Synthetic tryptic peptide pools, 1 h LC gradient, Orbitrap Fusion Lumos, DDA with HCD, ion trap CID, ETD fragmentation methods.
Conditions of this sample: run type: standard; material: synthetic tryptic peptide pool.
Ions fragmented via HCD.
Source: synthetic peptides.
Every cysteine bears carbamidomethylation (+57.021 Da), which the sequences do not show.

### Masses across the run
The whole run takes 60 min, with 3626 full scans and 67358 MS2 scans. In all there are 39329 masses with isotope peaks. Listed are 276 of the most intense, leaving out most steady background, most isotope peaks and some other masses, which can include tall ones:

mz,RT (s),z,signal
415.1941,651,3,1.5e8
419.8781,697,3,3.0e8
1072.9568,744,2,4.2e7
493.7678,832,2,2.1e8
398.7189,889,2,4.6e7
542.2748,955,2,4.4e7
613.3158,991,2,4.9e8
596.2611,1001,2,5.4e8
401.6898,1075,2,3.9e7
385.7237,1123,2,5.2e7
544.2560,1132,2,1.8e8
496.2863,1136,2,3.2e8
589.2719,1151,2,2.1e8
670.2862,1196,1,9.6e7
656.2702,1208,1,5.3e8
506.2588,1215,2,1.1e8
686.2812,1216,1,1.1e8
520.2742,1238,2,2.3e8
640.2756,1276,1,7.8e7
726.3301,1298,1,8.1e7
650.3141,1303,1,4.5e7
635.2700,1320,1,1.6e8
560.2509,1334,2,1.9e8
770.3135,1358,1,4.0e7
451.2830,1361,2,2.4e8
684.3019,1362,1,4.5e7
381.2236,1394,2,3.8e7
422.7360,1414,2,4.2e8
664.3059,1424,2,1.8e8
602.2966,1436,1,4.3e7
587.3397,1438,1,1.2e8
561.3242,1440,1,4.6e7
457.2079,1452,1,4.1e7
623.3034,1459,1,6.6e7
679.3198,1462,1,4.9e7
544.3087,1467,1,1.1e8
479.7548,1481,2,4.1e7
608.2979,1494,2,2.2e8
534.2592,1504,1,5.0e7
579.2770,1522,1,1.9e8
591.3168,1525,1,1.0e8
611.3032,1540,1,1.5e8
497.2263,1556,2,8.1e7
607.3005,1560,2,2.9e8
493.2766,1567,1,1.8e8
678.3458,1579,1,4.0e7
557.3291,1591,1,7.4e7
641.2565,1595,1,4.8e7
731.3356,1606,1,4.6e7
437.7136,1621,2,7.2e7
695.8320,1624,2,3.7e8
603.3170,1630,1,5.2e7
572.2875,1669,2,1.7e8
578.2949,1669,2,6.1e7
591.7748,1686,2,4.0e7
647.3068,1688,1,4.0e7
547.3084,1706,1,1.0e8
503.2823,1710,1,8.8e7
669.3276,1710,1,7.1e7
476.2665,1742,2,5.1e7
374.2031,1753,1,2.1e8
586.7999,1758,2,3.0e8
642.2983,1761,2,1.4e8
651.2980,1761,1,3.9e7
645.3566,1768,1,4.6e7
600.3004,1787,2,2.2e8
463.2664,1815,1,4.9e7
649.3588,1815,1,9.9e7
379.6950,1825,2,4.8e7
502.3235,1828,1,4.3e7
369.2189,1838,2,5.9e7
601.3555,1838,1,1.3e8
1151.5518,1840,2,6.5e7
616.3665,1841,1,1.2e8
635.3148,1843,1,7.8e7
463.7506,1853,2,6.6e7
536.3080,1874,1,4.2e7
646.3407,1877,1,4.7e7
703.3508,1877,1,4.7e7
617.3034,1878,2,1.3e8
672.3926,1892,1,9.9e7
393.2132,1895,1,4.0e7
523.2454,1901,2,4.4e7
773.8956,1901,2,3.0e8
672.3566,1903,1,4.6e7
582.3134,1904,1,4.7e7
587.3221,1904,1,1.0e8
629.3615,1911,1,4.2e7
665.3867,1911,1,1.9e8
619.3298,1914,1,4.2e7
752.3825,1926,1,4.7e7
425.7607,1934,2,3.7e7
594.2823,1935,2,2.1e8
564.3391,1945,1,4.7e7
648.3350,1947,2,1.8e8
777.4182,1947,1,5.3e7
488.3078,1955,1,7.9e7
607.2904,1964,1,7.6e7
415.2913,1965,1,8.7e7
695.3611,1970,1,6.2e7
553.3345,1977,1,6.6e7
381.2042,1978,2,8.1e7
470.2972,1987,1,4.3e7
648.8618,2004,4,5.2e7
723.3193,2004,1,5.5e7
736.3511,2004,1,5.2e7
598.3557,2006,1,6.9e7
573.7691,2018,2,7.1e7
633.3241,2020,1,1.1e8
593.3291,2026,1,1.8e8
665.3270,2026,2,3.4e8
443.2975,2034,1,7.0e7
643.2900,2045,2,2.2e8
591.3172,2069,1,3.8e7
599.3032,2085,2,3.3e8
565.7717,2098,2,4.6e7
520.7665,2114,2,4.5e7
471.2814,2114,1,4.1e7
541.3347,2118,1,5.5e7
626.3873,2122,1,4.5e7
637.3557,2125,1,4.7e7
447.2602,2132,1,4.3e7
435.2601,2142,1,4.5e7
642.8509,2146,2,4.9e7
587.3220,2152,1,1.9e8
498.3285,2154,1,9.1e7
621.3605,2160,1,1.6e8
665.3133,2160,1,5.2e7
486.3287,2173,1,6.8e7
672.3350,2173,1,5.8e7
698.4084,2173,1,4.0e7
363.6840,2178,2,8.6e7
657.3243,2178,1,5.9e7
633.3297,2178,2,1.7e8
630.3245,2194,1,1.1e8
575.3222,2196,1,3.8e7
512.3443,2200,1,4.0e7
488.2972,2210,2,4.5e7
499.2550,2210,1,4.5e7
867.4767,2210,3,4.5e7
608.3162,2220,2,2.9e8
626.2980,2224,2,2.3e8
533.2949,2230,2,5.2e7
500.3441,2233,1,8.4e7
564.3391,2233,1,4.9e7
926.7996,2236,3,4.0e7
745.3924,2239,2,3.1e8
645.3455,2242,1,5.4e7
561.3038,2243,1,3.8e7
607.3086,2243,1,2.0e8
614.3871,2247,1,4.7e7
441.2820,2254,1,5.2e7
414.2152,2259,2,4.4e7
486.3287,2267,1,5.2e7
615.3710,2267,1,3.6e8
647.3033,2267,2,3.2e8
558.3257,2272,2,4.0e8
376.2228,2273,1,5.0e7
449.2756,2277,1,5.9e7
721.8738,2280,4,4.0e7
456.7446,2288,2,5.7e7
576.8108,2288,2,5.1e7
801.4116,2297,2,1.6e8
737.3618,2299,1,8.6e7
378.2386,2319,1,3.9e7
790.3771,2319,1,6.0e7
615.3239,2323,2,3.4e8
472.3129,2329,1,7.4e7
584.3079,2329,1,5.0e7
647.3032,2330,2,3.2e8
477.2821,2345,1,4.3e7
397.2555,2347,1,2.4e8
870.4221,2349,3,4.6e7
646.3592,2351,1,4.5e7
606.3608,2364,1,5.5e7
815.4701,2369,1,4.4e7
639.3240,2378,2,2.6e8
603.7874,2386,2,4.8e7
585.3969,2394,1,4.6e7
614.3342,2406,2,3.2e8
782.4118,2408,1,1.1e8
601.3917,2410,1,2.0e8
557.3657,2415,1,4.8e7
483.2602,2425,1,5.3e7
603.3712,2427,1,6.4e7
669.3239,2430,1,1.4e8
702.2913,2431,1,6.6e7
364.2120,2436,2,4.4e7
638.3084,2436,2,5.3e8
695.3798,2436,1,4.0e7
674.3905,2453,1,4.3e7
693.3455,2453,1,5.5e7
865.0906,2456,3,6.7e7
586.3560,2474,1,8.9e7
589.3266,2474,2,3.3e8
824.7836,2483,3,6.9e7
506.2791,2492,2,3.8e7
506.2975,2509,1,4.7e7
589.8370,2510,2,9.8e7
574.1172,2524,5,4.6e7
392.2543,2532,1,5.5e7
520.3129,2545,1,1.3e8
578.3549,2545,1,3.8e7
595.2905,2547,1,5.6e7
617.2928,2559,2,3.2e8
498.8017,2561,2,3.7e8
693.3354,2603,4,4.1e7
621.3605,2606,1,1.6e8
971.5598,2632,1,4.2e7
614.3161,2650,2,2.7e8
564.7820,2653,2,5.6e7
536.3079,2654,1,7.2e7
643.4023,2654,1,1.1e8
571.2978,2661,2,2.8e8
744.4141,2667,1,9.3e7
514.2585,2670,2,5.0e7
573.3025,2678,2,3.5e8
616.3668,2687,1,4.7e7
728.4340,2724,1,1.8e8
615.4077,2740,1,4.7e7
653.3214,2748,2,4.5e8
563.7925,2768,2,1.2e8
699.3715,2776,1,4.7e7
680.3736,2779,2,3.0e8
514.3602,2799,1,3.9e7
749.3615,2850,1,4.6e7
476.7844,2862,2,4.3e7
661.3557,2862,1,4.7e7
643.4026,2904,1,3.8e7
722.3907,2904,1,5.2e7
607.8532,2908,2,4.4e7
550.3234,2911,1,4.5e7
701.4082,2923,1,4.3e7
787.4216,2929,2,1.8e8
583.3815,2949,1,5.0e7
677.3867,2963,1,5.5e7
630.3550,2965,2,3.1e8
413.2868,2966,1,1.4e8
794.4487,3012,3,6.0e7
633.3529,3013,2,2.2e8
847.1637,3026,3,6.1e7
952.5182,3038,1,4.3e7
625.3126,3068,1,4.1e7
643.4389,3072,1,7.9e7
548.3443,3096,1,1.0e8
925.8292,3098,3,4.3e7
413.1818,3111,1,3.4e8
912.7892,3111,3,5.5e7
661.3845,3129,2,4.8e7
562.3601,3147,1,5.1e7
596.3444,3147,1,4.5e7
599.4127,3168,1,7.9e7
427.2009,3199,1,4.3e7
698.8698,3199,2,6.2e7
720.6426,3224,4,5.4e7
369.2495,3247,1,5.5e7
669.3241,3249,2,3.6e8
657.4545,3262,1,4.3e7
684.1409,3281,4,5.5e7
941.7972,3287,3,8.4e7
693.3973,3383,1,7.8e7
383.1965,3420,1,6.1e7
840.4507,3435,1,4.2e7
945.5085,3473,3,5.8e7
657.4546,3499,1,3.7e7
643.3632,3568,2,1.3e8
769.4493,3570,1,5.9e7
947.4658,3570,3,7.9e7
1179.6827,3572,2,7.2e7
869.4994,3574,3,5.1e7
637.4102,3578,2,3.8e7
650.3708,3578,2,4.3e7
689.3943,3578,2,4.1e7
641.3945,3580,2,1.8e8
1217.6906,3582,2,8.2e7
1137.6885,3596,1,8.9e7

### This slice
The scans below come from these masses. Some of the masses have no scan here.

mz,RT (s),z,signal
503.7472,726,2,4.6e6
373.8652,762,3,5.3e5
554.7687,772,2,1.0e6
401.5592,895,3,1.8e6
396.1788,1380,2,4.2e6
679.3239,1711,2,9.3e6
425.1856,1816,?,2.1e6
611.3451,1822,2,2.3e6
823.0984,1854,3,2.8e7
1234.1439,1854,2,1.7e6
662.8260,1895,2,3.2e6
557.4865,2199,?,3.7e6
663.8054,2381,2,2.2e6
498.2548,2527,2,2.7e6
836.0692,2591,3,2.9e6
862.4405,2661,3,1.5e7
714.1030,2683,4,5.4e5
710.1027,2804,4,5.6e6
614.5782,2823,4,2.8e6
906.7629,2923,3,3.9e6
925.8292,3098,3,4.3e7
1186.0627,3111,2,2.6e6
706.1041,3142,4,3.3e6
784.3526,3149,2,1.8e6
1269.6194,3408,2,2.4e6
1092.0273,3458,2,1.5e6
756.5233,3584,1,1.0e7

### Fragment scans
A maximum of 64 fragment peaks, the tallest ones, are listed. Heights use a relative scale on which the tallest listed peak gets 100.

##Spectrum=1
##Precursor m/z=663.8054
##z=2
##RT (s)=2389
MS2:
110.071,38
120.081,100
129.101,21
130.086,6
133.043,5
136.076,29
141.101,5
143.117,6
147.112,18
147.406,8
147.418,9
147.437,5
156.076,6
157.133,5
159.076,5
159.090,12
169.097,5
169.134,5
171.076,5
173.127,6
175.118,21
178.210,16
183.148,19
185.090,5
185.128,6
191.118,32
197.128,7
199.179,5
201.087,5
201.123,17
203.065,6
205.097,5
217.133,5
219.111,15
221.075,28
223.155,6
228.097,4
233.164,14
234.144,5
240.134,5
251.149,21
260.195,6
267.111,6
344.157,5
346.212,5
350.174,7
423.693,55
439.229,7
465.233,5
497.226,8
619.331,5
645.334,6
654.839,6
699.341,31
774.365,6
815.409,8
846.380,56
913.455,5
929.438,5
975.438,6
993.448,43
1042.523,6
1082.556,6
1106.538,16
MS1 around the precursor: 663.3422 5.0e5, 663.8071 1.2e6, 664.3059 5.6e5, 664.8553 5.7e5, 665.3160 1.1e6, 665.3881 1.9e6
Labelled peaks: immonium F = 120.081; b7 = 846.380; b7++ = 423.693; b8 = 993.448; immonium H = 110.071; b6 = 699.341; immonium Y = 136.076; y2 = 221.075; b2 = 251.149; int. IS = 201.123; b9 = 1106.538; b8++ = 497.226; b4 = 439.229; b6++ = 350.174; int. IS-CO = 173.127; a2 = 223.155; y2-H2O = 203.065; b8-H2O = 975.438; b9-CH4SO = 1042.523; b8-CH4SO = 929.438
Rank 1: HISTPYM(ox)FLSD (confidence 99%)

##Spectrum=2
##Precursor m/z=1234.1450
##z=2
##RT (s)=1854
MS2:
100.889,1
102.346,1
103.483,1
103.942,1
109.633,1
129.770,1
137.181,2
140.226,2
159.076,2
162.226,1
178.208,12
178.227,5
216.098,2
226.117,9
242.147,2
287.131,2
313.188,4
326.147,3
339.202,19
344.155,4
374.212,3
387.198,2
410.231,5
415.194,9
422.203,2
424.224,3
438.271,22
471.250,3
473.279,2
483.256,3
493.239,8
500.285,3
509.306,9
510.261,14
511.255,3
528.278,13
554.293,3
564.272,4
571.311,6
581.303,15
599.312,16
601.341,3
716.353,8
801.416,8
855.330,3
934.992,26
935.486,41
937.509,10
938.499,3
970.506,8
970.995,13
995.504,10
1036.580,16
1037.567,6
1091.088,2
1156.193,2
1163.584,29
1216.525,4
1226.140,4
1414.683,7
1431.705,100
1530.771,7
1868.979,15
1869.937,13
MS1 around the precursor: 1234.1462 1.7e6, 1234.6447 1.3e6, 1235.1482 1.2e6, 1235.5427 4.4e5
Labelled peaks: y14 = 1431.705; y18++ M+1 = 935.486; y11 = 1163.584; y18++ = 934.992; int. PQLV = 438.271; int. PQL = 339.202; b7 = 599.312; b11 = 1036.580; y18 = 1868.979; b7-H2O = 581.303; b6-H2O = 510.261; b6 = 528.278; y19++ M+1 = 970.995; y9 = 995.504; b10 = 937.509; int. PQ = 226.117; b5 = 415.194; y14++ = 716.353; y7 = 801.416; y19++ = 970.506; y15 = 1530.771; y14-NH3 = 1414.683; a7 = 571.311; b11 M+1 = 1037.567; b4 = 344.155; int. GALA = 313.188; a6 = 500.285; y8 = 938.499; y5 = 601.341; b4-H2O = 326.147; b6-NH3 = 511.255; y3 = 374.212; a5 = 387.198; b2 = 159.076; y22++ = 1091.088; int. SQ = 216.098; y4 = 473.279; int. QL = 242.147; b3 = 287.131
Rank 1: ASQGALAPQLVPGNPAGHAEQVQAR (confidence 99%)

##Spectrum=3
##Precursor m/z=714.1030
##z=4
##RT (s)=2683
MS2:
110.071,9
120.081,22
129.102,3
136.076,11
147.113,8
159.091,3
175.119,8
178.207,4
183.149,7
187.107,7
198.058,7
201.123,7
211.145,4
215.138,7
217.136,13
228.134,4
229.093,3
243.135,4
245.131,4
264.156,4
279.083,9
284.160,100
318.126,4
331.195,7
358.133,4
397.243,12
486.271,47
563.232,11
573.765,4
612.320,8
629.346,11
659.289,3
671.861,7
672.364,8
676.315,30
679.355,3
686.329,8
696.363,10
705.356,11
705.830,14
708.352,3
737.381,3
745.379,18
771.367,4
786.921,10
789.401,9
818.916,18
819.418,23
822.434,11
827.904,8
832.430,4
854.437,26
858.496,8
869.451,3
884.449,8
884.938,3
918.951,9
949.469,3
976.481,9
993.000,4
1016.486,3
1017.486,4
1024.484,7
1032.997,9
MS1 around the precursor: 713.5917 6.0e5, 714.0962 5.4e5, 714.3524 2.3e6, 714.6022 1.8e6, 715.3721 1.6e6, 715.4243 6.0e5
Labelled peaks: b6 = 676.315; y14++ = 854.437; y13++ M+1 = 819.418; immonium F = 120.081; y12++ = 745.379; y13++ = 818.916; y14-CH4SO++ = 822.434; b5 = 563.232; y5 = 629.346; y13-CH4SO++ = 786.921; b7 = 789.401; y17++ = 1032.997; b2 = 279.083; immonium H = 110.071; y15++ = 918.951; y7 = 858.496; y11++ M+1 = 672.364; y1 = 175.119; y5-NH3 = 612.320; y11++ = 671.861; y17-NH3++ = 1024.484; int. NNE = 358.133; b9 = 1017.486; b6-NH3 = 659.289
Rank 1: M(ox)MVANILNNEAFM(ox)NQEITKAFHVR (confidence 65%); else MM(ox)VANILNNEAFM(ox)NQEITKAFHVR (confidence 35%)
Too few site-determining ions to place the modification firmly.

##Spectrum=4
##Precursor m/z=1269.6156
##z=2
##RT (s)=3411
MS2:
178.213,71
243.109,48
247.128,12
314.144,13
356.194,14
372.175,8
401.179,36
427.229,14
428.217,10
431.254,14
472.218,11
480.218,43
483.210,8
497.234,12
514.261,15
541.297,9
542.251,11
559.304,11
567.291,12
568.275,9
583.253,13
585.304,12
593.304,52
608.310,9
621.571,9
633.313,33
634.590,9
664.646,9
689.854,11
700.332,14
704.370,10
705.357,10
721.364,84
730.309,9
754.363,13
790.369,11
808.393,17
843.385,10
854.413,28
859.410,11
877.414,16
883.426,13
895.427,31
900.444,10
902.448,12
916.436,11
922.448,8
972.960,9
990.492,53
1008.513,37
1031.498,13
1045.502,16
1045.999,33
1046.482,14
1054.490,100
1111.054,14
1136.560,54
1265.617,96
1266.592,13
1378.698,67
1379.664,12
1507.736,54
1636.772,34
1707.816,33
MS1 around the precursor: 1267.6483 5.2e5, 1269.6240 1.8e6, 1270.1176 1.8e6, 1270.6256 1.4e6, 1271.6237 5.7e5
Labelled peaks: b19++ = 1054.490; b11 = 1265.617; b6 = 721.364; b12 = 1378.698; b10 = 1136.560; b13 = 1507.736; b18++ = 990.492; b5 = 593.304; int. NQ = 243.109; b4 = 480.218; b9 = 1008.513; int. SANQ = 401.179; b14 = 1636.772; b15 = 1707.816; b19-NH3++ = 1045.999; b11++ = 633.313; b8 = 895.427; b15++ = 854.413; b7 = 808.393; b8-H2O = 877.414; b19-H2O++ = 1045.502; int. NQI = 356.194; y4 = 431.254; b20++ = 1111.054; int. ANQI = 427.229; y10 = 1031.498; b13++ = 754.363; int. ANQ = 314.144; y9 = 902.448; y2 = 247.128; b12++ = 689.854; y5 = 559.304; b7-H2O = 790.369; int. QIAD = 428.217; y5-H2O = 541.297; int. ELE = 372.175
Rank 1: DVQHLQSSLQELEEASANQIADL (confidence 99%)

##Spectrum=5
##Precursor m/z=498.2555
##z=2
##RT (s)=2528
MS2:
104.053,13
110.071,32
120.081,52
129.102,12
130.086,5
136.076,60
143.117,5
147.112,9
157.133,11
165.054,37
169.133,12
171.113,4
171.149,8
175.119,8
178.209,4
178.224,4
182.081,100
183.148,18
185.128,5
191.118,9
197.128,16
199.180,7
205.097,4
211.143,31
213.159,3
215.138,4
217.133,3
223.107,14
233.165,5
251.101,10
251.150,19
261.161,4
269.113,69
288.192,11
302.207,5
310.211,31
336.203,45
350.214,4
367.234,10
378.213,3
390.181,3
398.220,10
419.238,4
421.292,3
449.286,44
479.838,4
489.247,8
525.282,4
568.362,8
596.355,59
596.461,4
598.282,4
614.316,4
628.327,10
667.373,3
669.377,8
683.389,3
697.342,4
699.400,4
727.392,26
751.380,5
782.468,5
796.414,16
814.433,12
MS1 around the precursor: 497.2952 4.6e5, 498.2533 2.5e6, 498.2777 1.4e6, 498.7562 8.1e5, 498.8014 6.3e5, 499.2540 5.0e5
Labelled peaks: y1 = 182.081; y2 = 269.113; immonium Y = 136.076; b5 = 596.355; immonium F = 120.081; b3 = 336.203; b4 = 449.286; immonium H = 110.071; b6 = 727.392; int. HL = 251.150; b7-H2O = 796.414; immonium M = 104.053; b7 = 814.433; int. HLF = 398.220; y2-H2O = 251.101; a5 = 568.362; precursor-H2O++ = 489.247; a2 = 171.149; int. LF-CO = 233.165; int. LF = 261.161; a6 = 699.400; int. VHL = 350.214; a4 = 421.292; y6-H2O++ = 390.181
Rank 1: VVHLFMSY (confidence 99%)

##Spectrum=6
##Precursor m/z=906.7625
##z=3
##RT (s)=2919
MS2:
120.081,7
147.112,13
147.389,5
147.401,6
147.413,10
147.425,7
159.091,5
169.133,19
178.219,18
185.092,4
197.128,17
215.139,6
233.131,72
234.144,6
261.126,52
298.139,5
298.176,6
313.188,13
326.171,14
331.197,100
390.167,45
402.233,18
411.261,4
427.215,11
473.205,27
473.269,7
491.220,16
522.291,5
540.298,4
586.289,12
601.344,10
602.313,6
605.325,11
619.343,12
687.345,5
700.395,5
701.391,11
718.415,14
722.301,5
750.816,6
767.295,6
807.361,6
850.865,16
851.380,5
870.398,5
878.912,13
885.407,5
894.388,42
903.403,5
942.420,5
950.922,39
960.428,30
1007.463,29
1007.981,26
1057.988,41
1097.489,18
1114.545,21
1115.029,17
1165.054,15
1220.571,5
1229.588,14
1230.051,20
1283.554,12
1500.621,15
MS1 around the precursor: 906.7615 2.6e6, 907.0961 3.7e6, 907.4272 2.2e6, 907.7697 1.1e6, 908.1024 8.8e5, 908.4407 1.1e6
Labelled peaks: y3 = 331.197; a2 = 233.131; b2 = 261.126; b3 = 390.167; y17++ = 894.388; y20++ = 1057.988; y18++ = 950.922; y10 = 960.428; y19++ = 1007.463; b4-H2O = 473.205; y19++ M+1 = 1007.981; y21++ = 1114.545; y11 = 1097.489; y4 = 402.233; b2-CH4SO = 197.128; y21++ M+1 = 1115.029; b4 = 491.220; y16++ = 850.865; y14 = 1500.621; y22++ = 1165.054; b3-CH4SO = 326.171; y23++ = 1229.588; y1 = 147.112; y3-H2O = 313.188; y12 = 1283.554; b5-H2O = 586.289; b4-CH4SO = 427.215; y5 = 473.269; y2 = 234.144; y14++ = 750.816; y6 = 602.313; y15++ = 807.361; int. TL = 215.139; b6-H2O = 687.345; y9 = 903.403; immonium W = 159.091; y23-H2O++ = 1220.571; y10-H2O = 942.420; y13++ = 722.301; y16++ M+1 = 851.380; y9-H2O = 885.407; b5-CH4SO = 540.298; int. PS = 185.092
Rank 1: M(ox)LETLTLISSLGCWHGGEDEAAPSK (confidence 99%)

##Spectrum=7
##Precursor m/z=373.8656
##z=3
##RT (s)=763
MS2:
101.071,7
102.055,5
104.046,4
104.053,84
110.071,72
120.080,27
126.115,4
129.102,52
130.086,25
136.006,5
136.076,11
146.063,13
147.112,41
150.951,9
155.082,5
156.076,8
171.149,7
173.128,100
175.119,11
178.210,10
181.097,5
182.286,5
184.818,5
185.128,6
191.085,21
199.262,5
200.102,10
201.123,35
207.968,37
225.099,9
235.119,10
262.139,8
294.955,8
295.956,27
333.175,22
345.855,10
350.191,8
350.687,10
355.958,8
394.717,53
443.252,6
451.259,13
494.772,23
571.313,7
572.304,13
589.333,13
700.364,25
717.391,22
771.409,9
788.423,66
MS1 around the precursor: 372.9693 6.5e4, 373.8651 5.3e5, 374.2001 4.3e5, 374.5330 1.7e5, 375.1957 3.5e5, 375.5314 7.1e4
Labelled peaks: int. SL-CO = 173.128; immonium M = 104.053; y7 = 788.423; y7++ = 394.717; y1-H2O = 129.102; y1 = 147.112; int. SL = 201.123; y1-NH3 = 130.086; y6-NH3 = 700.364; y9++ = 494.772; y3 = 333.175; y6 = 717.391; a2 = 191.085; y5-NH3 = 572.304; y5 = 589.333; y8++ = 451.259; int. AQ = 200.102; y6-NH3++ = 350.687; y7-NH3 = 771.409; y6-H2O++ = 350.191; y2 = 262.139; y5-H2O = 571.313; immonium Q = 101.071; y4-H2O = 443.252; int. LA = 185.128
Rank 1: MSLAQQKADK (confidence 99%)

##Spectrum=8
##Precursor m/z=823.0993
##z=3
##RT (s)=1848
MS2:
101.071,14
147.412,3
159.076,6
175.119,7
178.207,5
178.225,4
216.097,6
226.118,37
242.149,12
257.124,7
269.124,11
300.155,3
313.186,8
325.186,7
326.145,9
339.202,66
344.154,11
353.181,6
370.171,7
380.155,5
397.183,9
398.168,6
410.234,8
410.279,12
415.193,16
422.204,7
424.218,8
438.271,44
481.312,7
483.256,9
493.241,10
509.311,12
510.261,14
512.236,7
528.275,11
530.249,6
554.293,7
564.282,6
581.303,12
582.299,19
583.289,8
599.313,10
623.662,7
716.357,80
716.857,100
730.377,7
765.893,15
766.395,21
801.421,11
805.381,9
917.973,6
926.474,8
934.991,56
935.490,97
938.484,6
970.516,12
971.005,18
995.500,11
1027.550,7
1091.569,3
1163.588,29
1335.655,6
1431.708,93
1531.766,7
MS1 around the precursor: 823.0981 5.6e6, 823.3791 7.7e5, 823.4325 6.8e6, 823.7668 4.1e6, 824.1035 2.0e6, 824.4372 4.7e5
Same neutral mass as scan 2, in a different charge state and at about the same time. Shared peaks include that scan's y7, y8, y9, y11, y14, y14++, y18++ and y19++.
Labelled peaks: y14++ M+1 = 716.857; y18++ M+1 = 935.490; y14 = 1431.708; y14++ = 716.357; int. PQL = 339.202; y18++ = 934.991; int. PQLV = 438.271; int. PQ = 226.118; y11 = 1163.588; y15++ M+1 = 766.395; y11++ = 582.299; y19++ M+1 = 971.005; b5 = 415.193; y15++ = 765.893; immonium Q = 101.071; b6-H2O = 510.261; y19++ = 970.516; b7-H2O = 581.303; int. QL = 242.149; y7 = 801.421; b3-H2O = 269.124; b6 = 528.275; b4 = 344.154; y9 = 995.500; b7 = 599.313; b4-H2O = 326.145; b5-H2O = 397.183; int. LAPQ = 410.234; int. GALA = 313.186; y18-NH3++ = 926.474; int. QGA = 257.124; y1 = 175.119; y6 = 730.377; b2 = 159.076; y8 = 938.484; b5-NH3 = 398.168; int. SQ = 216.097
Rank 1: ASQGALAPQLVPGNPAGHAEQVQAR (confidence 99%)

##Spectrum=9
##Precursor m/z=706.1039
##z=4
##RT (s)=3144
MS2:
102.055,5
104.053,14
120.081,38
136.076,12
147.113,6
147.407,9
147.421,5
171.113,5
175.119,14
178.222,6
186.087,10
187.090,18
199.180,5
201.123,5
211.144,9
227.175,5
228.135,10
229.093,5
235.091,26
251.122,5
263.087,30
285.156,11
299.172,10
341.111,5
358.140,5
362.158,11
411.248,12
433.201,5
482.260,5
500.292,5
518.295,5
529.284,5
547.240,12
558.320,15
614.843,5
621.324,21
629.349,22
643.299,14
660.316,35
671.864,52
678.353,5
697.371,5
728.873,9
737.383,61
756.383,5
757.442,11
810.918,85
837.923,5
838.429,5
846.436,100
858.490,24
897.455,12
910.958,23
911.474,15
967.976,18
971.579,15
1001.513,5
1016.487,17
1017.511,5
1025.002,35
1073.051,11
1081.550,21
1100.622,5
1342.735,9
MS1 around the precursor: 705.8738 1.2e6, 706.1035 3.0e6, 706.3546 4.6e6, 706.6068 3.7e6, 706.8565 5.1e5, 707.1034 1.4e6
Labelled peaks: y14++ = 846.436; y13++ = 810.918; y12++ = 737.383; y11++ = 671.864; immonium F = 120.081; b6 = 660.316; y17++ = 1025.002; b2 = 263.087; a2 = 235.091; y7 = 858.490; y15++ = 910.958; y5 = 629.349; y18++ = 1081.550; y16++ = 967.976; y17-NH3++ = 1016.487; y4 = 558.320; y15++ M+1 = 911.474; y8 = 971.579; immonium M = 104.053; b6-NH3 = 643.299; y1 = 175.119; y23+++ = 897.455; y3 = 411.248; b5 = 547.240; b3 = 362.158; y18-NH3++ = 1073.051; int. VAN = 285.156; y6 = 757.442; int. ANI = 299.172; int. NI = 228.135; int. AN = 186.087; y11 = 1342.735; y12-NH3++ = 728.873; immonium E = 102.055; y14-NH3++ M+1 = 838.429; b9 = 1001.513; int. IL = 227.175; y9 = 1100.622; int. NN = 229.093; int. VA = 171.113; y10++ = 614.843; b4 = 433.201; b7-NH3 = 756.383; y14-NH3++ = 837.923; int. IL-CO = 199.180; int. NNE = 358.140
Rank 1: MMVANILNNEAFMNQEITKAFHVR (confidence 99%)

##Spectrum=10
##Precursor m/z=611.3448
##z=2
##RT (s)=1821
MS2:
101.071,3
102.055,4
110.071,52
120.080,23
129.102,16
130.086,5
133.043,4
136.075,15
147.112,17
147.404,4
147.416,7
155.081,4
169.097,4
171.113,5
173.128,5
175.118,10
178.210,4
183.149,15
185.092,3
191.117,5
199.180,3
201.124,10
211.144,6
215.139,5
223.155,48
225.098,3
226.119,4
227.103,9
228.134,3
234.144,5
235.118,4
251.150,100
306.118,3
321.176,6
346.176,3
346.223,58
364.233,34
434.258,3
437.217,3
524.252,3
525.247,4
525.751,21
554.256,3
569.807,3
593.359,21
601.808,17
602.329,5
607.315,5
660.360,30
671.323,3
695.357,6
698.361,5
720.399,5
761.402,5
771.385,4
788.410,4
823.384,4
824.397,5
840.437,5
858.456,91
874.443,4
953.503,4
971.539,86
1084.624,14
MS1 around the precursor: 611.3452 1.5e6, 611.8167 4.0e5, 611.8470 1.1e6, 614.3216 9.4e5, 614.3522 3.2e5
Labelled peaks: b2 = 251.150; y8 = 858.456; y9 = 971.539; b3-H2O = 346.223; immonium H = 110.071; a2 = 223.155; b3 = 364.233; y6 = 660.360; y1 = 147.112; y1-H2O = 129.102; int. LP-CO = 183.149; y10 = 1084.624; int. LS = 201.124; int. PE = 227.103; y3 = 321.176; int. LP = 211.144; y1-NH3 = 130.086; y8-H2O = 840.437; y7 = 761.402; y2 = 234.144; int. LS-CO = 173.128; immonium E = 102.055; y4 = 434.258
Rank 1: HLLPTPELSSK (confidence 99%)

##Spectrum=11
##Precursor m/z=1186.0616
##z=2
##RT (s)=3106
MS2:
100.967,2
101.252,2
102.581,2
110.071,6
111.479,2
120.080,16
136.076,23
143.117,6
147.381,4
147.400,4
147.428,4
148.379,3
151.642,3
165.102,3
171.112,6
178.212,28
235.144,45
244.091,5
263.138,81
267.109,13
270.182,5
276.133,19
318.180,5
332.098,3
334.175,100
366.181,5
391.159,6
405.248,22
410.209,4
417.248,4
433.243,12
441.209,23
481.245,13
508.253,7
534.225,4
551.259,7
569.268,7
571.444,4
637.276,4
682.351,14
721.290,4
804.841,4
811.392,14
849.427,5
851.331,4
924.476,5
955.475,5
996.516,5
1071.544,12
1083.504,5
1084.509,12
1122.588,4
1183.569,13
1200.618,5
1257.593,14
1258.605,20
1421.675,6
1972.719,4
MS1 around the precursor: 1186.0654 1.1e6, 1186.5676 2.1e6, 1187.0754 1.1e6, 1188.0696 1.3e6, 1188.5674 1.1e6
Labelled peaks: b3 = 334.175; b2 = 263.138; a2 = 235.144; immonium Y = 136.076; y4 = 441.209; a4 = 405.248; int. FQ = 276.133; immonium F = 120.080; y7 = 811.392; y6 = 682.351; int. HE = 267.109; y10-NH3 = 1183.569; b4 = 433.243; y9 = 1071.544; y5-H2O = 551.259; y5 = 569.268; int. ELQH = 508.253; int. FQD = 391.159; immonium H = 110.071; int. VA-CO = 143.117; int. VA = 171.112; y8 = 924.476; int. HEV = 366.181; int. AVF = 318.180; int. VAV = 270.182; int. QD = 244.091; int. VAVF = 417.248
Rank 1: YVAVFQDQYGEFLELQHEVG (confidence 99%)

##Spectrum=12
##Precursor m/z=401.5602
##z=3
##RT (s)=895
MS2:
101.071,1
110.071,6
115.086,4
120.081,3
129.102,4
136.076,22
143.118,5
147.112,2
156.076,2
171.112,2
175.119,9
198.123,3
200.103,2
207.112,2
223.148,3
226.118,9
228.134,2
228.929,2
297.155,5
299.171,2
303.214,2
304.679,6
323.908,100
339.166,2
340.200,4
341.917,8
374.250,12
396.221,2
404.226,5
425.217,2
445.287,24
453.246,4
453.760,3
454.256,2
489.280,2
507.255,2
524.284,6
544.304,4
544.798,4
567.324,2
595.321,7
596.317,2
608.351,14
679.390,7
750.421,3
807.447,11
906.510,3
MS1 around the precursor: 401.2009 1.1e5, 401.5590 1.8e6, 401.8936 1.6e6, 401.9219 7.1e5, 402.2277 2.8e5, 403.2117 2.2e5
Labelled peaks: y4 = 445.287; immonium Y = 136.076; y5 = 608.351; y3 = 374.250; y8 = 807.447; y1 = 175.119; b2 = 226.118; y6 = 679.390; b7 = 595.321; y5++ = 304.679; b6 = 524.284; y8++ = 404.226; int. AV-CO = 143.118; b3 = 297.155; y11-NH3++ = 544.798; b5 = 453.246; y6++ = 340.200; y4++ = 223.148; a2 = 198.123; y9 = 906.510; y7 = 750.421; y9++ = 453.760; b4 = 396.221; y10++ = 489.280; int. AV = 171.112; y2 = 303.214; y9++ M+1 = 454.256; int. QA = 200.103; int. AVG = 228.134; a7 = 567.324; int. QAV = 299.171; b7 M+1 = 596.317; b6-NH3 = 507.255; immonium Q = 101.071
Rank 1: PQAVGAAYAAKR (confidence 99%)

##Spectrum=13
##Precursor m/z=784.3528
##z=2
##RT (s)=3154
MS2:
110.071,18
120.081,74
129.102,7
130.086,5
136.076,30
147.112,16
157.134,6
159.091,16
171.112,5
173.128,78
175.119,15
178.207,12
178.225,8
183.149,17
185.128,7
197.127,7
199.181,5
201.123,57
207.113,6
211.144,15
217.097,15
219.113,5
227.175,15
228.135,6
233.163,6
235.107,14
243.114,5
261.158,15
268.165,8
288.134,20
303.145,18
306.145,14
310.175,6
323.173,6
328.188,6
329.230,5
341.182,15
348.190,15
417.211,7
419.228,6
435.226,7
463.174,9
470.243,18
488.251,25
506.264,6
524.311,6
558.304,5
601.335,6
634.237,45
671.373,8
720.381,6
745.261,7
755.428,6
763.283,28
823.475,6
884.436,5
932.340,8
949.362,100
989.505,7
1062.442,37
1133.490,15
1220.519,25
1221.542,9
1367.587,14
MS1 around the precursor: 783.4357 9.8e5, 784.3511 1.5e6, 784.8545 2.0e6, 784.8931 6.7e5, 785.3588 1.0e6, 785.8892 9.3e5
Labelled peaks: y7 = 949.362; a2 = 173.128; immonium F = 120.081; b2 = 201.123; y5 = 634.237; y8 = 1062.442; y6 = 763.283; b5-H2O = 488.251; y10 = 1220.519; int. FSA-H2O = 288.134; immonium H = 110.071; y2 = 303.145; immonium W = 159.091; int. FS-H2O = 217.097; y9 = 1133.490; b3 = 348.190; int. IF = 261.158; int. FSA = 306.145; int. FS = 235.107; y11 = 1367.587; y10 M+1 = 1221.542; y3 = 463.174; y7-NH3 = 932.340; int. AI = 185.128; b4-H2O = 417.211; b4 = 435.226; y6-H2O = 745.261; b5 = 506.264; int. AI-CO = 157.134; int. IF-CO = 233.163; int. FS-CO = 207.113; int. IFSA = 419.228; b6-H2O = 601.335
Rank 1: SIFSAIWEGNCHF (confidence 99%)

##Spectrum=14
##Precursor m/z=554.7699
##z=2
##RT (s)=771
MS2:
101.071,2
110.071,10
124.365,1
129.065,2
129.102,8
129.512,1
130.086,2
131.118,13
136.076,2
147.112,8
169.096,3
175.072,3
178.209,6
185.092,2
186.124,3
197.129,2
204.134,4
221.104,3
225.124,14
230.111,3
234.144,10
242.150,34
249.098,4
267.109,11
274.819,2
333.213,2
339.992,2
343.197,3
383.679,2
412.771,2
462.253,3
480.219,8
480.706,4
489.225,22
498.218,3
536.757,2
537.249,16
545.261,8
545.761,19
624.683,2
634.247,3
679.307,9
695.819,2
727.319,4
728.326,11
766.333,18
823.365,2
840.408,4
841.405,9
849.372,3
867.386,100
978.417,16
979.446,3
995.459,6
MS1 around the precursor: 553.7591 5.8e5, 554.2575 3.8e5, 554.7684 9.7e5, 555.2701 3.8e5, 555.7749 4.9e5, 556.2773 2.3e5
Labelled peaks: y8 = 867.386; b2 = 242.150; y9-H2O++ = 489.225; precursor-H2O++ = 545.761; y7 = 766.333; y9-NH3 = 978.417; b2-NH3 = 225.124; y2 = 234.144; y6 = 679.307; y1-H2O = 129.102; y1 = 147.112; y9 = 995.459; b3 = 343.197; y8-H2O = 849.372; y4 = 462.253; int. QT = 230.111; y9++ = 498.218; y3 = 333.213; y7++ = 383.679; y1-NH3 = 130.086; immonium Q = 101.071
Rank 1: IQTSGCEVSK (confidence 99%)

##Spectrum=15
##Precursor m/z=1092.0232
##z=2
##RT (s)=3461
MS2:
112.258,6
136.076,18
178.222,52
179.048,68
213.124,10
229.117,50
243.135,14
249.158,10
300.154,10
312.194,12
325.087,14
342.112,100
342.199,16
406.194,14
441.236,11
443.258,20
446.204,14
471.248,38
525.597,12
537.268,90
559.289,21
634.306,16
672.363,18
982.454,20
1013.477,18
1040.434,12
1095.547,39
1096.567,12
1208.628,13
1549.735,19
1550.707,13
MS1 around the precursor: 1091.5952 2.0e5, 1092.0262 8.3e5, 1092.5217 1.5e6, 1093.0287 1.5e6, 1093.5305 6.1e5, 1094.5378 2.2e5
Labelled peaks: y2 = 342.112; int. PPDNL = 537.268; y1 = 179.048; b2 = 229.117; b4 = 471.248; int. PSFNI = 559.289; y13 = 1549.735; int. PSFNIL = 672.363; y8 = 1013.477; immonium Y = 136.076; b5 = 634.306; b3 = 342.199; int. EL = 243.135; int. LEY = 406.194; int. PSFN = 446.204
Rank 1: VELEYPPDNLPSFNILYC (confidence 90%)

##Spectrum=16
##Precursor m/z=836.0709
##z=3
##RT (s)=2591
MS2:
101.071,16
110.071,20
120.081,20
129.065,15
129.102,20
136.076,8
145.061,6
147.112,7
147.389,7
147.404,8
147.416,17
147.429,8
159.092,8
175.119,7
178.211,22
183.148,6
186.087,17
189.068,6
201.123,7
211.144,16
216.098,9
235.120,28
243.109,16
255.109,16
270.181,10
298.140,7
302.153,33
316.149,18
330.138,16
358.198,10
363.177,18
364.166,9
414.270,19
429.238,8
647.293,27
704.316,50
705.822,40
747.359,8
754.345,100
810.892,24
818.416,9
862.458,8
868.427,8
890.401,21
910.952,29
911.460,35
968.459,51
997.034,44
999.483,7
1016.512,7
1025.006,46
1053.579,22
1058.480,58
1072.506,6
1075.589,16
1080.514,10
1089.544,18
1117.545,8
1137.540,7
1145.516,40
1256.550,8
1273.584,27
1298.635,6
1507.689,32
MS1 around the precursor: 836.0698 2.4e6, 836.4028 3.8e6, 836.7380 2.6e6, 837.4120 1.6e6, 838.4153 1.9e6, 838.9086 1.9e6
Labelled peaks: y13++ = 754.345; y9 = 1058.480; y17++ = 968.459; y6 = 704.316; y18++ = 1025.006; y12++ = 705.822; y10 = 1145.516; y16++ M+1 = 911.460; y13 = 1507.689; y16++ = 910.952; int. PH = 235.120; y11 = 1273.584; y5 = 647.293; y14++ = 810.892; y7 = 890.401; immonium H = 110.071; y1-H2O = 129.102; int. PHQ = 363.177; int. LDS = 316.149; int. GQ = 186.087; b5 = 330.138; int. GGQ = 243.109; b4-H2O = 255.109; a2 = 101.071; int. LP = 211.144; b2 = 129.065; y19-NH3++ = 1080.514; b3 = 216.098; y3 = 364.166; b10-H2O = 868.427; immonium W = 159.092; y20++ = 1117.545; y11-NH3 = 1256.550; int. LDSI = 429.238; y1 = 147.112; y18-NH3++ = 1016.512; int. LDS-H2O = 298.140; int. SI = 201.123; y21-NH3++ = 1137.540; int. LP-CO = 183.148; int. GS = 145.061
Rank 1: AGSGGQLDSILPHQSPAWGPWGCK (confidence 99%)

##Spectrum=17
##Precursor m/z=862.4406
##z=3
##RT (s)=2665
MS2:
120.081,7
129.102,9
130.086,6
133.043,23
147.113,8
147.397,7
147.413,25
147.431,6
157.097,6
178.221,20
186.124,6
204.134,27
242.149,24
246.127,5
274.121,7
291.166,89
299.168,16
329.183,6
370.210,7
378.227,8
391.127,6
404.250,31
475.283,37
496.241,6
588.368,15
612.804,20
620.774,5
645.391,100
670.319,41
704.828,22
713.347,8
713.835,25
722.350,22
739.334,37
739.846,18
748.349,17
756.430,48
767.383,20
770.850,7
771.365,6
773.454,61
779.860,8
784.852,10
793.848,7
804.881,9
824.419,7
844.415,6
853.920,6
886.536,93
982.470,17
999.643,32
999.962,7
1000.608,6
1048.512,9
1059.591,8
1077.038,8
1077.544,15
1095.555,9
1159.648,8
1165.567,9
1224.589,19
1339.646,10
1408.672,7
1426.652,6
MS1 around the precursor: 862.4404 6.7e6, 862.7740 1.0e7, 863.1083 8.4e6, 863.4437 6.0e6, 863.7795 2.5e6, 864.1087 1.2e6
Labelled peaks: y7 = 645.391; y9 = 886.536; y3 = 291.166; y8 = 773.454; y8-NH3 = 756.430; b13++ = 670.319; y5 = 475.283; y4 = 404.250; y2 = 204.134; b14++ = 713.835; int. LQ = 242.149; immonium C(cam) = 133.043; b14-H2O++ = 704.828; b7 = 767.383; b12++ = 612.804; b12 = 1224.589; b10 = 982.470; int. LQG = 299.168; b11-H2O = 1077.544; y6 = 588.368; b15-H2O++ = 784.852; b13 = 1339.646; y22++ = 1165.567; b11 = 1095.555; a2 = 129.102; y1 = 147.113; y11 = 1159.648; y21-NH3++ = 1077.038; y8-H2O++ = 378.227; b8 = 824.419; b14-H2O = 1408.672; b15++ = 793.848; int. CL = 274.121; int. QGLA = 370.210; b14 = 1426.652; int. GGTL = 329.183; y1-NH3 = 130.086; b2 = 157.097; y2-H2O = 186.124; int. CL-CO = 246.127
Rank 1: VGVCTLHGGTLEDSCLLQGLAISGK (confidence 99%)

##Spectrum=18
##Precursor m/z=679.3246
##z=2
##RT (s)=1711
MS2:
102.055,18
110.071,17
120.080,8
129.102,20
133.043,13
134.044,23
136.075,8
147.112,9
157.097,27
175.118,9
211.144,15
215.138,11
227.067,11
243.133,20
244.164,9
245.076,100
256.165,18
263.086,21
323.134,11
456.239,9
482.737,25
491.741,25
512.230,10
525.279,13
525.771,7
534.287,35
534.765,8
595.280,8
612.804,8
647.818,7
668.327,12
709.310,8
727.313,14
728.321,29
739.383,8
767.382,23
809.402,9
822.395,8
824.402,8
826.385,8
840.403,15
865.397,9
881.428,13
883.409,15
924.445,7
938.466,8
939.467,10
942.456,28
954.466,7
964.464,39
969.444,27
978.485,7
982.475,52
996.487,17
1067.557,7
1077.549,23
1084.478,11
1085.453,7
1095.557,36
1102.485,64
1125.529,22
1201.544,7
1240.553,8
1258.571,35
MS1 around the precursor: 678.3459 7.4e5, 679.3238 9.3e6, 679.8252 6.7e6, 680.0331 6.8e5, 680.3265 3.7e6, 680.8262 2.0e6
Compared with scan 17, the neutral mass is about 1227.67 Da lighter. Recurring here: that scan's b2, b7, b8, b10, b11 and b12++.
Labelled peaks: y2-H2O = 245.076; y10 = 1102.485; b10 = 982.475; b10-H2O = 964.464; b11 = 1095.557; y12 = 1258.571; y7 = 728.321; y9 = 942.456; b2 = 157.097; b10++ = 491.741; b10-H2O++ = 482.737; b7 = 767.382; b11-H2O = 1077.549; y1 = 134.044; y2 = 263.086; int. LE = 243.133; a2 = 129.102; immonium E = 102.055; b3 = 256.165; immonium H = 110.071; b9 = 881.428; immonium C(cam) = 133.043; y10-H2O = 1084.478; int. TL = 215.138; int. CTLH = 512.230; b12++ = 612.804; a7 = 739.383; y12-H2O = 1240.553; b8 = 824.402; y11 = 1201.544; a11 = 1067.557; y9-H2O = 924.445
Rank 1: VGVCTLHGGTLED (confidence 99%)

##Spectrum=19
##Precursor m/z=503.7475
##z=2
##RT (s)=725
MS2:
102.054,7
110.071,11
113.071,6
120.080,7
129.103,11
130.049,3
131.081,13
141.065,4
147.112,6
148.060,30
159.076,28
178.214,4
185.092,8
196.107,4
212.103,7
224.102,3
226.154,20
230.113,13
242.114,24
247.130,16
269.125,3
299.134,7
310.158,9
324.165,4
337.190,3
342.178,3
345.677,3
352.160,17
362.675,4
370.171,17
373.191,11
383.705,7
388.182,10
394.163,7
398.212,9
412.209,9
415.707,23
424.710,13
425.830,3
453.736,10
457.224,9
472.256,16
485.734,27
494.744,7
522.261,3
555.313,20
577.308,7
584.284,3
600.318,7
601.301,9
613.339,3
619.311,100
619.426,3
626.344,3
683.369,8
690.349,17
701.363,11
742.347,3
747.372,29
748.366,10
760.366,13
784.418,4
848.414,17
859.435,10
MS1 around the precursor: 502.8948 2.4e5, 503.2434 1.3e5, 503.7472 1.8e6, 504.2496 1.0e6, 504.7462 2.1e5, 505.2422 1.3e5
Labelled peaks: y5 = 619.311; y1 = 148.060; y7 = 747.372; b2 = 159.076; b3-H2O = 242.114; y8-H2O++ = 415.707; y5-CH4SO = 555.313; int. PK = 226.154; y8 = 848.414; y6 = 690.349; b5-H2O = 370.171; int. PKM(ox)V = 472.256; y2 = 247.130; a2 = 131.081; int. TGA = 230.113; y8++ = 424.710; b8 = 760.366; int. PKM(ox) = 373.191; b5 = 388.182; y7 M+1 = 748.366; b9 = 859.435; y5++ = 310.158; y5-H2O = 601.301; y7-CH4SO = 683.369; precursor-H2O++ = 494.744; int. TGA-H2O = 212.103; b4-H2O = 299.134; immonium E = 102.054; y3 = 394.163; b2-H2O = 141.065; y8-CH4SO = 784.418; y1-H2O = 130.049; b8-H2O = 742.347; y4 = 522.261; y6-CH4SO = 626.344; y6++ = 345.677; b7 = 613.339
Rank 1: GTTGAPKM(ox)VE (confidence 99%)

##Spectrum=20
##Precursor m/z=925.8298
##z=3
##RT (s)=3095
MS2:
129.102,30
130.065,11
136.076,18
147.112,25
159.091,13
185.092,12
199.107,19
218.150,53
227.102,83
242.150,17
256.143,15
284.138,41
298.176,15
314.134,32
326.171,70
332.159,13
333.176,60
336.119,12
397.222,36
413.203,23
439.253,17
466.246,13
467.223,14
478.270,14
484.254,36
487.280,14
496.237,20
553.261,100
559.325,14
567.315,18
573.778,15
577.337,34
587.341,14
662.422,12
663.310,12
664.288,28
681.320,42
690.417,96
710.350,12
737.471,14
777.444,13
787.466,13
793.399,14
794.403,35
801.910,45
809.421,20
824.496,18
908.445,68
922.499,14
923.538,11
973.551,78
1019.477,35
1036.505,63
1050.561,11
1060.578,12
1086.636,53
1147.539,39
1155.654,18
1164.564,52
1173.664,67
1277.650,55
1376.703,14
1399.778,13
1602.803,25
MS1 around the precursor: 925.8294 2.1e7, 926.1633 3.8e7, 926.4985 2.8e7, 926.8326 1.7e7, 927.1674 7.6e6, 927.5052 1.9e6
Labelled peaks: y5 = 553.261; b6 = 690.417; int. PE = 227.102; b8 = 973.551; int. PEV = 326.171; y8 = 908.445; b10 = 1173.664; y9 = 1036.505; y3 = 333.176; y11 = 1277.650; y2 = 218.150; b9 = 1086.636; y10 = 1164.564; y14++ = 801.910; y6 = 681.320; int. PW = 284.138; y10-NH3 = 1147.539; int. LPW = 397.222; int. PWLS = 484.254; y9-NH3 = 1019.477; y7 = 794.403; b5 = 577.337; int. SPE = 314.134; y1-H2O = 129.102; y6-NH3 = 664.288; y1 = 147.112; y14 = 1602.803; int. SPEV = 413.203; y4 = 496.237; int. PE-CO = 199.107; immonium Y = 136.076; int. PEVLQ = 567.315; b10-H2O = 1155.654; int. LQ = 242.150; int. PEVL = 439.253; int. PW-CO = 256.143; int. LSP = 298.176; y10-H2O++ = 573.778; b4 = 478.270; y14-NH3++ = 793.399; b5-H2O = 559.325; y12 = 1376.703; b8++ = 487.280; b10++ = 587.341; immonium W = 159.091; b3-H2O = 332.159; b7 = 787.466; int. PWLSPE = 710.350; y6-H2O = 663.310; int. SP = 185.092; int. GYD = 336.119; a6 = 662.422
Rank 1: YSVKVLPWLSPEVLQQNLQGYDAK (confidence 99%)

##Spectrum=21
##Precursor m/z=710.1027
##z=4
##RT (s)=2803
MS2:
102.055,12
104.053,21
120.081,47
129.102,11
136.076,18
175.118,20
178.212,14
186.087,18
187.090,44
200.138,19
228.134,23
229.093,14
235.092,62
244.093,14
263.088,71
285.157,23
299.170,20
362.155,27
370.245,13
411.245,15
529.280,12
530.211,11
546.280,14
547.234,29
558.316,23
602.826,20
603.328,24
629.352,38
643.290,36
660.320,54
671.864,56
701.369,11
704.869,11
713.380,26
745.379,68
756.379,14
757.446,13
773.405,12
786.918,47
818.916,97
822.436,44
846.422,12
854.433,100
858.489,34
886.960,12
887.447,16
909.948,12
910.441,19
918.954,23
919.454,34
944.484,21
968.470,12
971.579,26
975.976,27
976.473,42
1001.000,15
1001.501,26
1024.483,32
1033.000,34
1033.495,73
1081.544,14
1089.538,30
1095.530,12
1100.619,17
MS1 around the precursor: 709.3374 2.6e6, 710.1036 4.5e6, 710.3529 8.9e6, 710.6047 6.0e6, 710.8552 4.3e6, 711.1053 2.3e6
Against scan 9, the neutral mass is about 16.00 Da heavier. The peaks in common include that scan's y3, y4, y5, y6, y7, y8, y9 and y11++. Shifted by that mass, divided by the ion's charge: that scan's y12++ to 745.379, y13++ to 818.916, y14++ to 854.433, y15++ to 918.954, y16++ to 975.976.
Labelled peaks: y14++ = 854.433; y13++ = 818.916; y17++ M+1 = 1033.495; b2 = 263.088; y12++ = 745.379; a2 = 235.092; y11++ = 671.864; b6 = 660.320; immonium F = 120.081; y13-CH4SO++ = 786.918; y14-CH4SO++ = 822.436; y16++ M+1 = 976.473; y5 = 629.352; b6-NH3 = 643.290; y7 = 858.489; y17++ = 1033.000; y15++ M+1 = 919.454; y17-NH3++ = 1024.483; y18++ = 1089.538; b5 = 547.234; b3 = 362.155; y16++ = 975.976; y17-CH4SO++ M+1 = 1001.501; y12-CH4SO++ = 713.380; y8 = 971.579; int. VAN = 285.157; y4 = 558.316; int. NI = 228.134; y15++ = 918.954; immonium M = 104.053; int. ANI = 299.170; y1 = 175.118; int. KA = 200.138; y15-NH3++ = 910.441; int. AN = 186.087; y9 = 1100.619; b8 = 887.447; y17-CH4SO++ = 1001.000; y3 = 411.245; y13+++ = 546.280; int. NN = 229.093; int. NE = 244.093; b7-NH3 = 756.379; y6 = 757.446; y15-CH4SO++ = 886.960; b7 = 773.405; immonium E = 102.055; y15-H2O++ = 909.948; b5-NH3 = 530.211
Rank 1: MMVANILNNEAFM(ox)NQEITKAFHVR (confidence 99%)

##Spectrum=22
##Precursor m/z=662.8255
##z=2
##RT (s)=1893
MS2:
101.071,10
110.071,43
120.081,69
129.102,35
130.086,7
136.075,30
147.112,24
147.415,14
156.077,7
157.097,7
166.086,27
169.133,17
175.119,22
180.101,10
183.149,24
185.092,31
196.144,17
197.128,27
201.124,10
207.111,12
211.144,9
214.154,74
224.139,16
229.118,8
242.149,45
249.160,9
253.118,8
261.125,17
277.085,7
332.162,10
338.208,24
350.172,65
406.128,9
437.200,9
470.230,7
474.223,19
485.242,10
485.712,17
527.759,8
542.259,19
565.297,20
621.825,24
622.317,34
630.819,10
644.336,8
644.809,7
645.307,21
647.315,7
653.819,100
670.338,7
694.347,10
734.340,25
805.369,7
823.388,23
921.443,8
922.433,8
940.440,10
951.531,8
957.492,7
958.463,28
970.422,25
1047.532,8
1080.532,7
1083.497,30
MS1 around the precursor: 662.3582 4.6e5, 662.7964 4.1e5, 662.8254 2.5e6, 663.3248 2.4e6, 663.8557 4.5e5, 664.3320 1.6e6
Labelled peaks: precursor-H2O++ = 653.819; a2 = 214.154; immonium F = 120.081; y3 = 350.172; b2 = 242.149; int. SP = 185.092; y9 = 1083.497; b8-NH3 = 958.463; y1 = 166.086; y8 = 970.422; b3-NH3 = 338.208; y7 = 823.388; y5 = 565.297; int. EEKS = 474.223; y9++ = 542.259; y8++ = 485.712; int. LM(ox) = 261.125; b2-H2O = 224.139; y6 = 694.347; precursor-CH4SO++ = 630.819; a1 = 101.071; y3-H2O = 332.162; b4-NH3 = 485.242; int. M(ox)EE = 406.128; y4 = 437.200; y2 = 253.118; b9-H2O++ = 527.759; b8-H2O = 957.492; int. SP-CO = 157.097; y7-H2O = 805.369; int. M(ox)E = 277.085
Rank 1: QILM(ox)EEKSPSF (confidence 99%)

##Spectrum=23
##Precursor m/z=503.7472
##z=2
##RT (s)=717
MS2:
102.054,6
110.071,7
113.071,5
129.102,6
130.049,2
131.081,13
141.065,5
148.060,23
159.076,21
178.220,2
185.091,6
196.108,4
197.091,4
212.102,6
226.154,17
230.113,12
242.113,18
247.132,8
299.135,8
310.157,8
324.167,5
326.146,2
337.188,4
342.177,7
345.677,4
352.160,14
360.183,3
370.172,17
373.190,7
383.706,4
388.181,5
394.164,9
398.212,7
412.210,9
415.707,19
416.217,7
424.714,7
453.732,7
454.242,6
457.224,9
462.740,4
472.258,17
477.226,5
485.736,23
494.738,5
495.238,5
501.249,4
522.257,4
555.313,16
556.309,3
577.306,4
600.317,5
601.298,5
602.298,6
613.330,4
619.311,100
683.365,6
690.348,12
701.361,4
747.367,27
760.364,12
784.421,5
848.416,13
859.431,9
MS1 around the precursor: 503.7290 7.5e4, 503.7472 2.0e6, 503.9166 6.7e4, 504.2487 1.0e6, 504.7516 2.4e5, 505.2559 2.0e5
Same precursor as scan 19 and at about the same time. Shared peaks include that scan's y4, y5, y5++, y6, y6++, y7, y8 and y8++.
Labelled peaks: y5 = 619.311; y7 = 747.367; y1 = 148.060; b2 = 159.076; y8-H2O++ = 415.707; b3-H2O = 242.113; b5-H2O = 370.172; int. PK = 226.154; int. PKM(ox)V = 472.258; y5-CH4SO = 555.313; a2 = 131.081; y8 = 848.416; y6 = 690.348; b8 = 760.364; int. TGA = 230.113; b9 = 859.431; y3 = 394.164; y5++ = 310.157; y2 = 247.132; b4-H2O = 299.135; int. PKM(ox) = 373.190; y8++ = 424.714; int. TGA-H2O = 212.102; immonium E = 102.054; y7-CH4SO = 683.365; y5-H2O = 601.298; precursor-NH3++ = 495.238; b5 = 388.181; precursor-H2O++ = 494.738; y8-CH4SO = 784.421; b2-H2O = 141.065; y4 = 522.257; y6++ = 345.677; b7 = 613.330; a5 = 360.183; y5-CH4SO M+1 = 556.309; y1-H2O = 130.049
Rank 1: GTTGAPKM(ox)VE (confidence 99%)

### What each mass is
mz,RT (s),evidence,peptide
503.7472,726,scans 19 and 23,GTTGAPKM(ox)VE
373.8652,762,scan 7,MSLAQQKADK
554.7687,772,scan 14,IQTSGCEVSK
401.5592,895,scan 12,PQAVGAAYAAKR
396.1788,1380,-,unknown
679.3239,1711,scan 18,VGVCTLHGGTLED
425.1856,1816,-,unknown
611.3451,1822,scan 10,HLLPTPELSSK
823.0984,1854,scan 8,ASQGALAPQLVPGNPAGHAEQVQAR
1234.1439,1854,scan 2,ASQGALAPQLVPGNPAGHAEQVQAR
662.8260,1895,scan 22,QILM(ox)EEKSPSF
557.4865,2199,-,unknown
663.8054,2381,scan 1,HISTPYM(ox)FLSD
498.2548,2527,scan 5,VVHLFMSY
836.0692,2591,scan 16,AGSGGQLDSILPHQSPAWGPWGCK
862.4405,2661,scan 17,VGVCTLHGGTLEDSCLLQGLAISGK
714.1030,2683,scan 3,M(ox)MVANILNNEAFM(ox)NQEITKAFHVR (site uncertain)
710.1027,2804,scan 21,MMVANILNNEAFM(ox)NQEITKAFHVR
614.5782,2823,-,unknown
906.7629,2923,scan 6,M(ox)LETLTLISSLGCWHGGEDEAAPSK
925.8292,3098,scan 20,YSVKVLPWLSPEVLQQNLQGYDAK
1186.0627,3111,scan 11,YVAVFQDQYGEFLELQHEVG
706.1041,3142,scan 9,MMVANILNNEAFMNQEITKAFHVR
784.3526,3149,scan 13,SIFSAIWEGNCHF
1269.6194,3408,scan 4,DVQHLQSSLQELEEASANQIADL
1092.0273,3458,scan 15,VELEYPPDNLPSFNILYC
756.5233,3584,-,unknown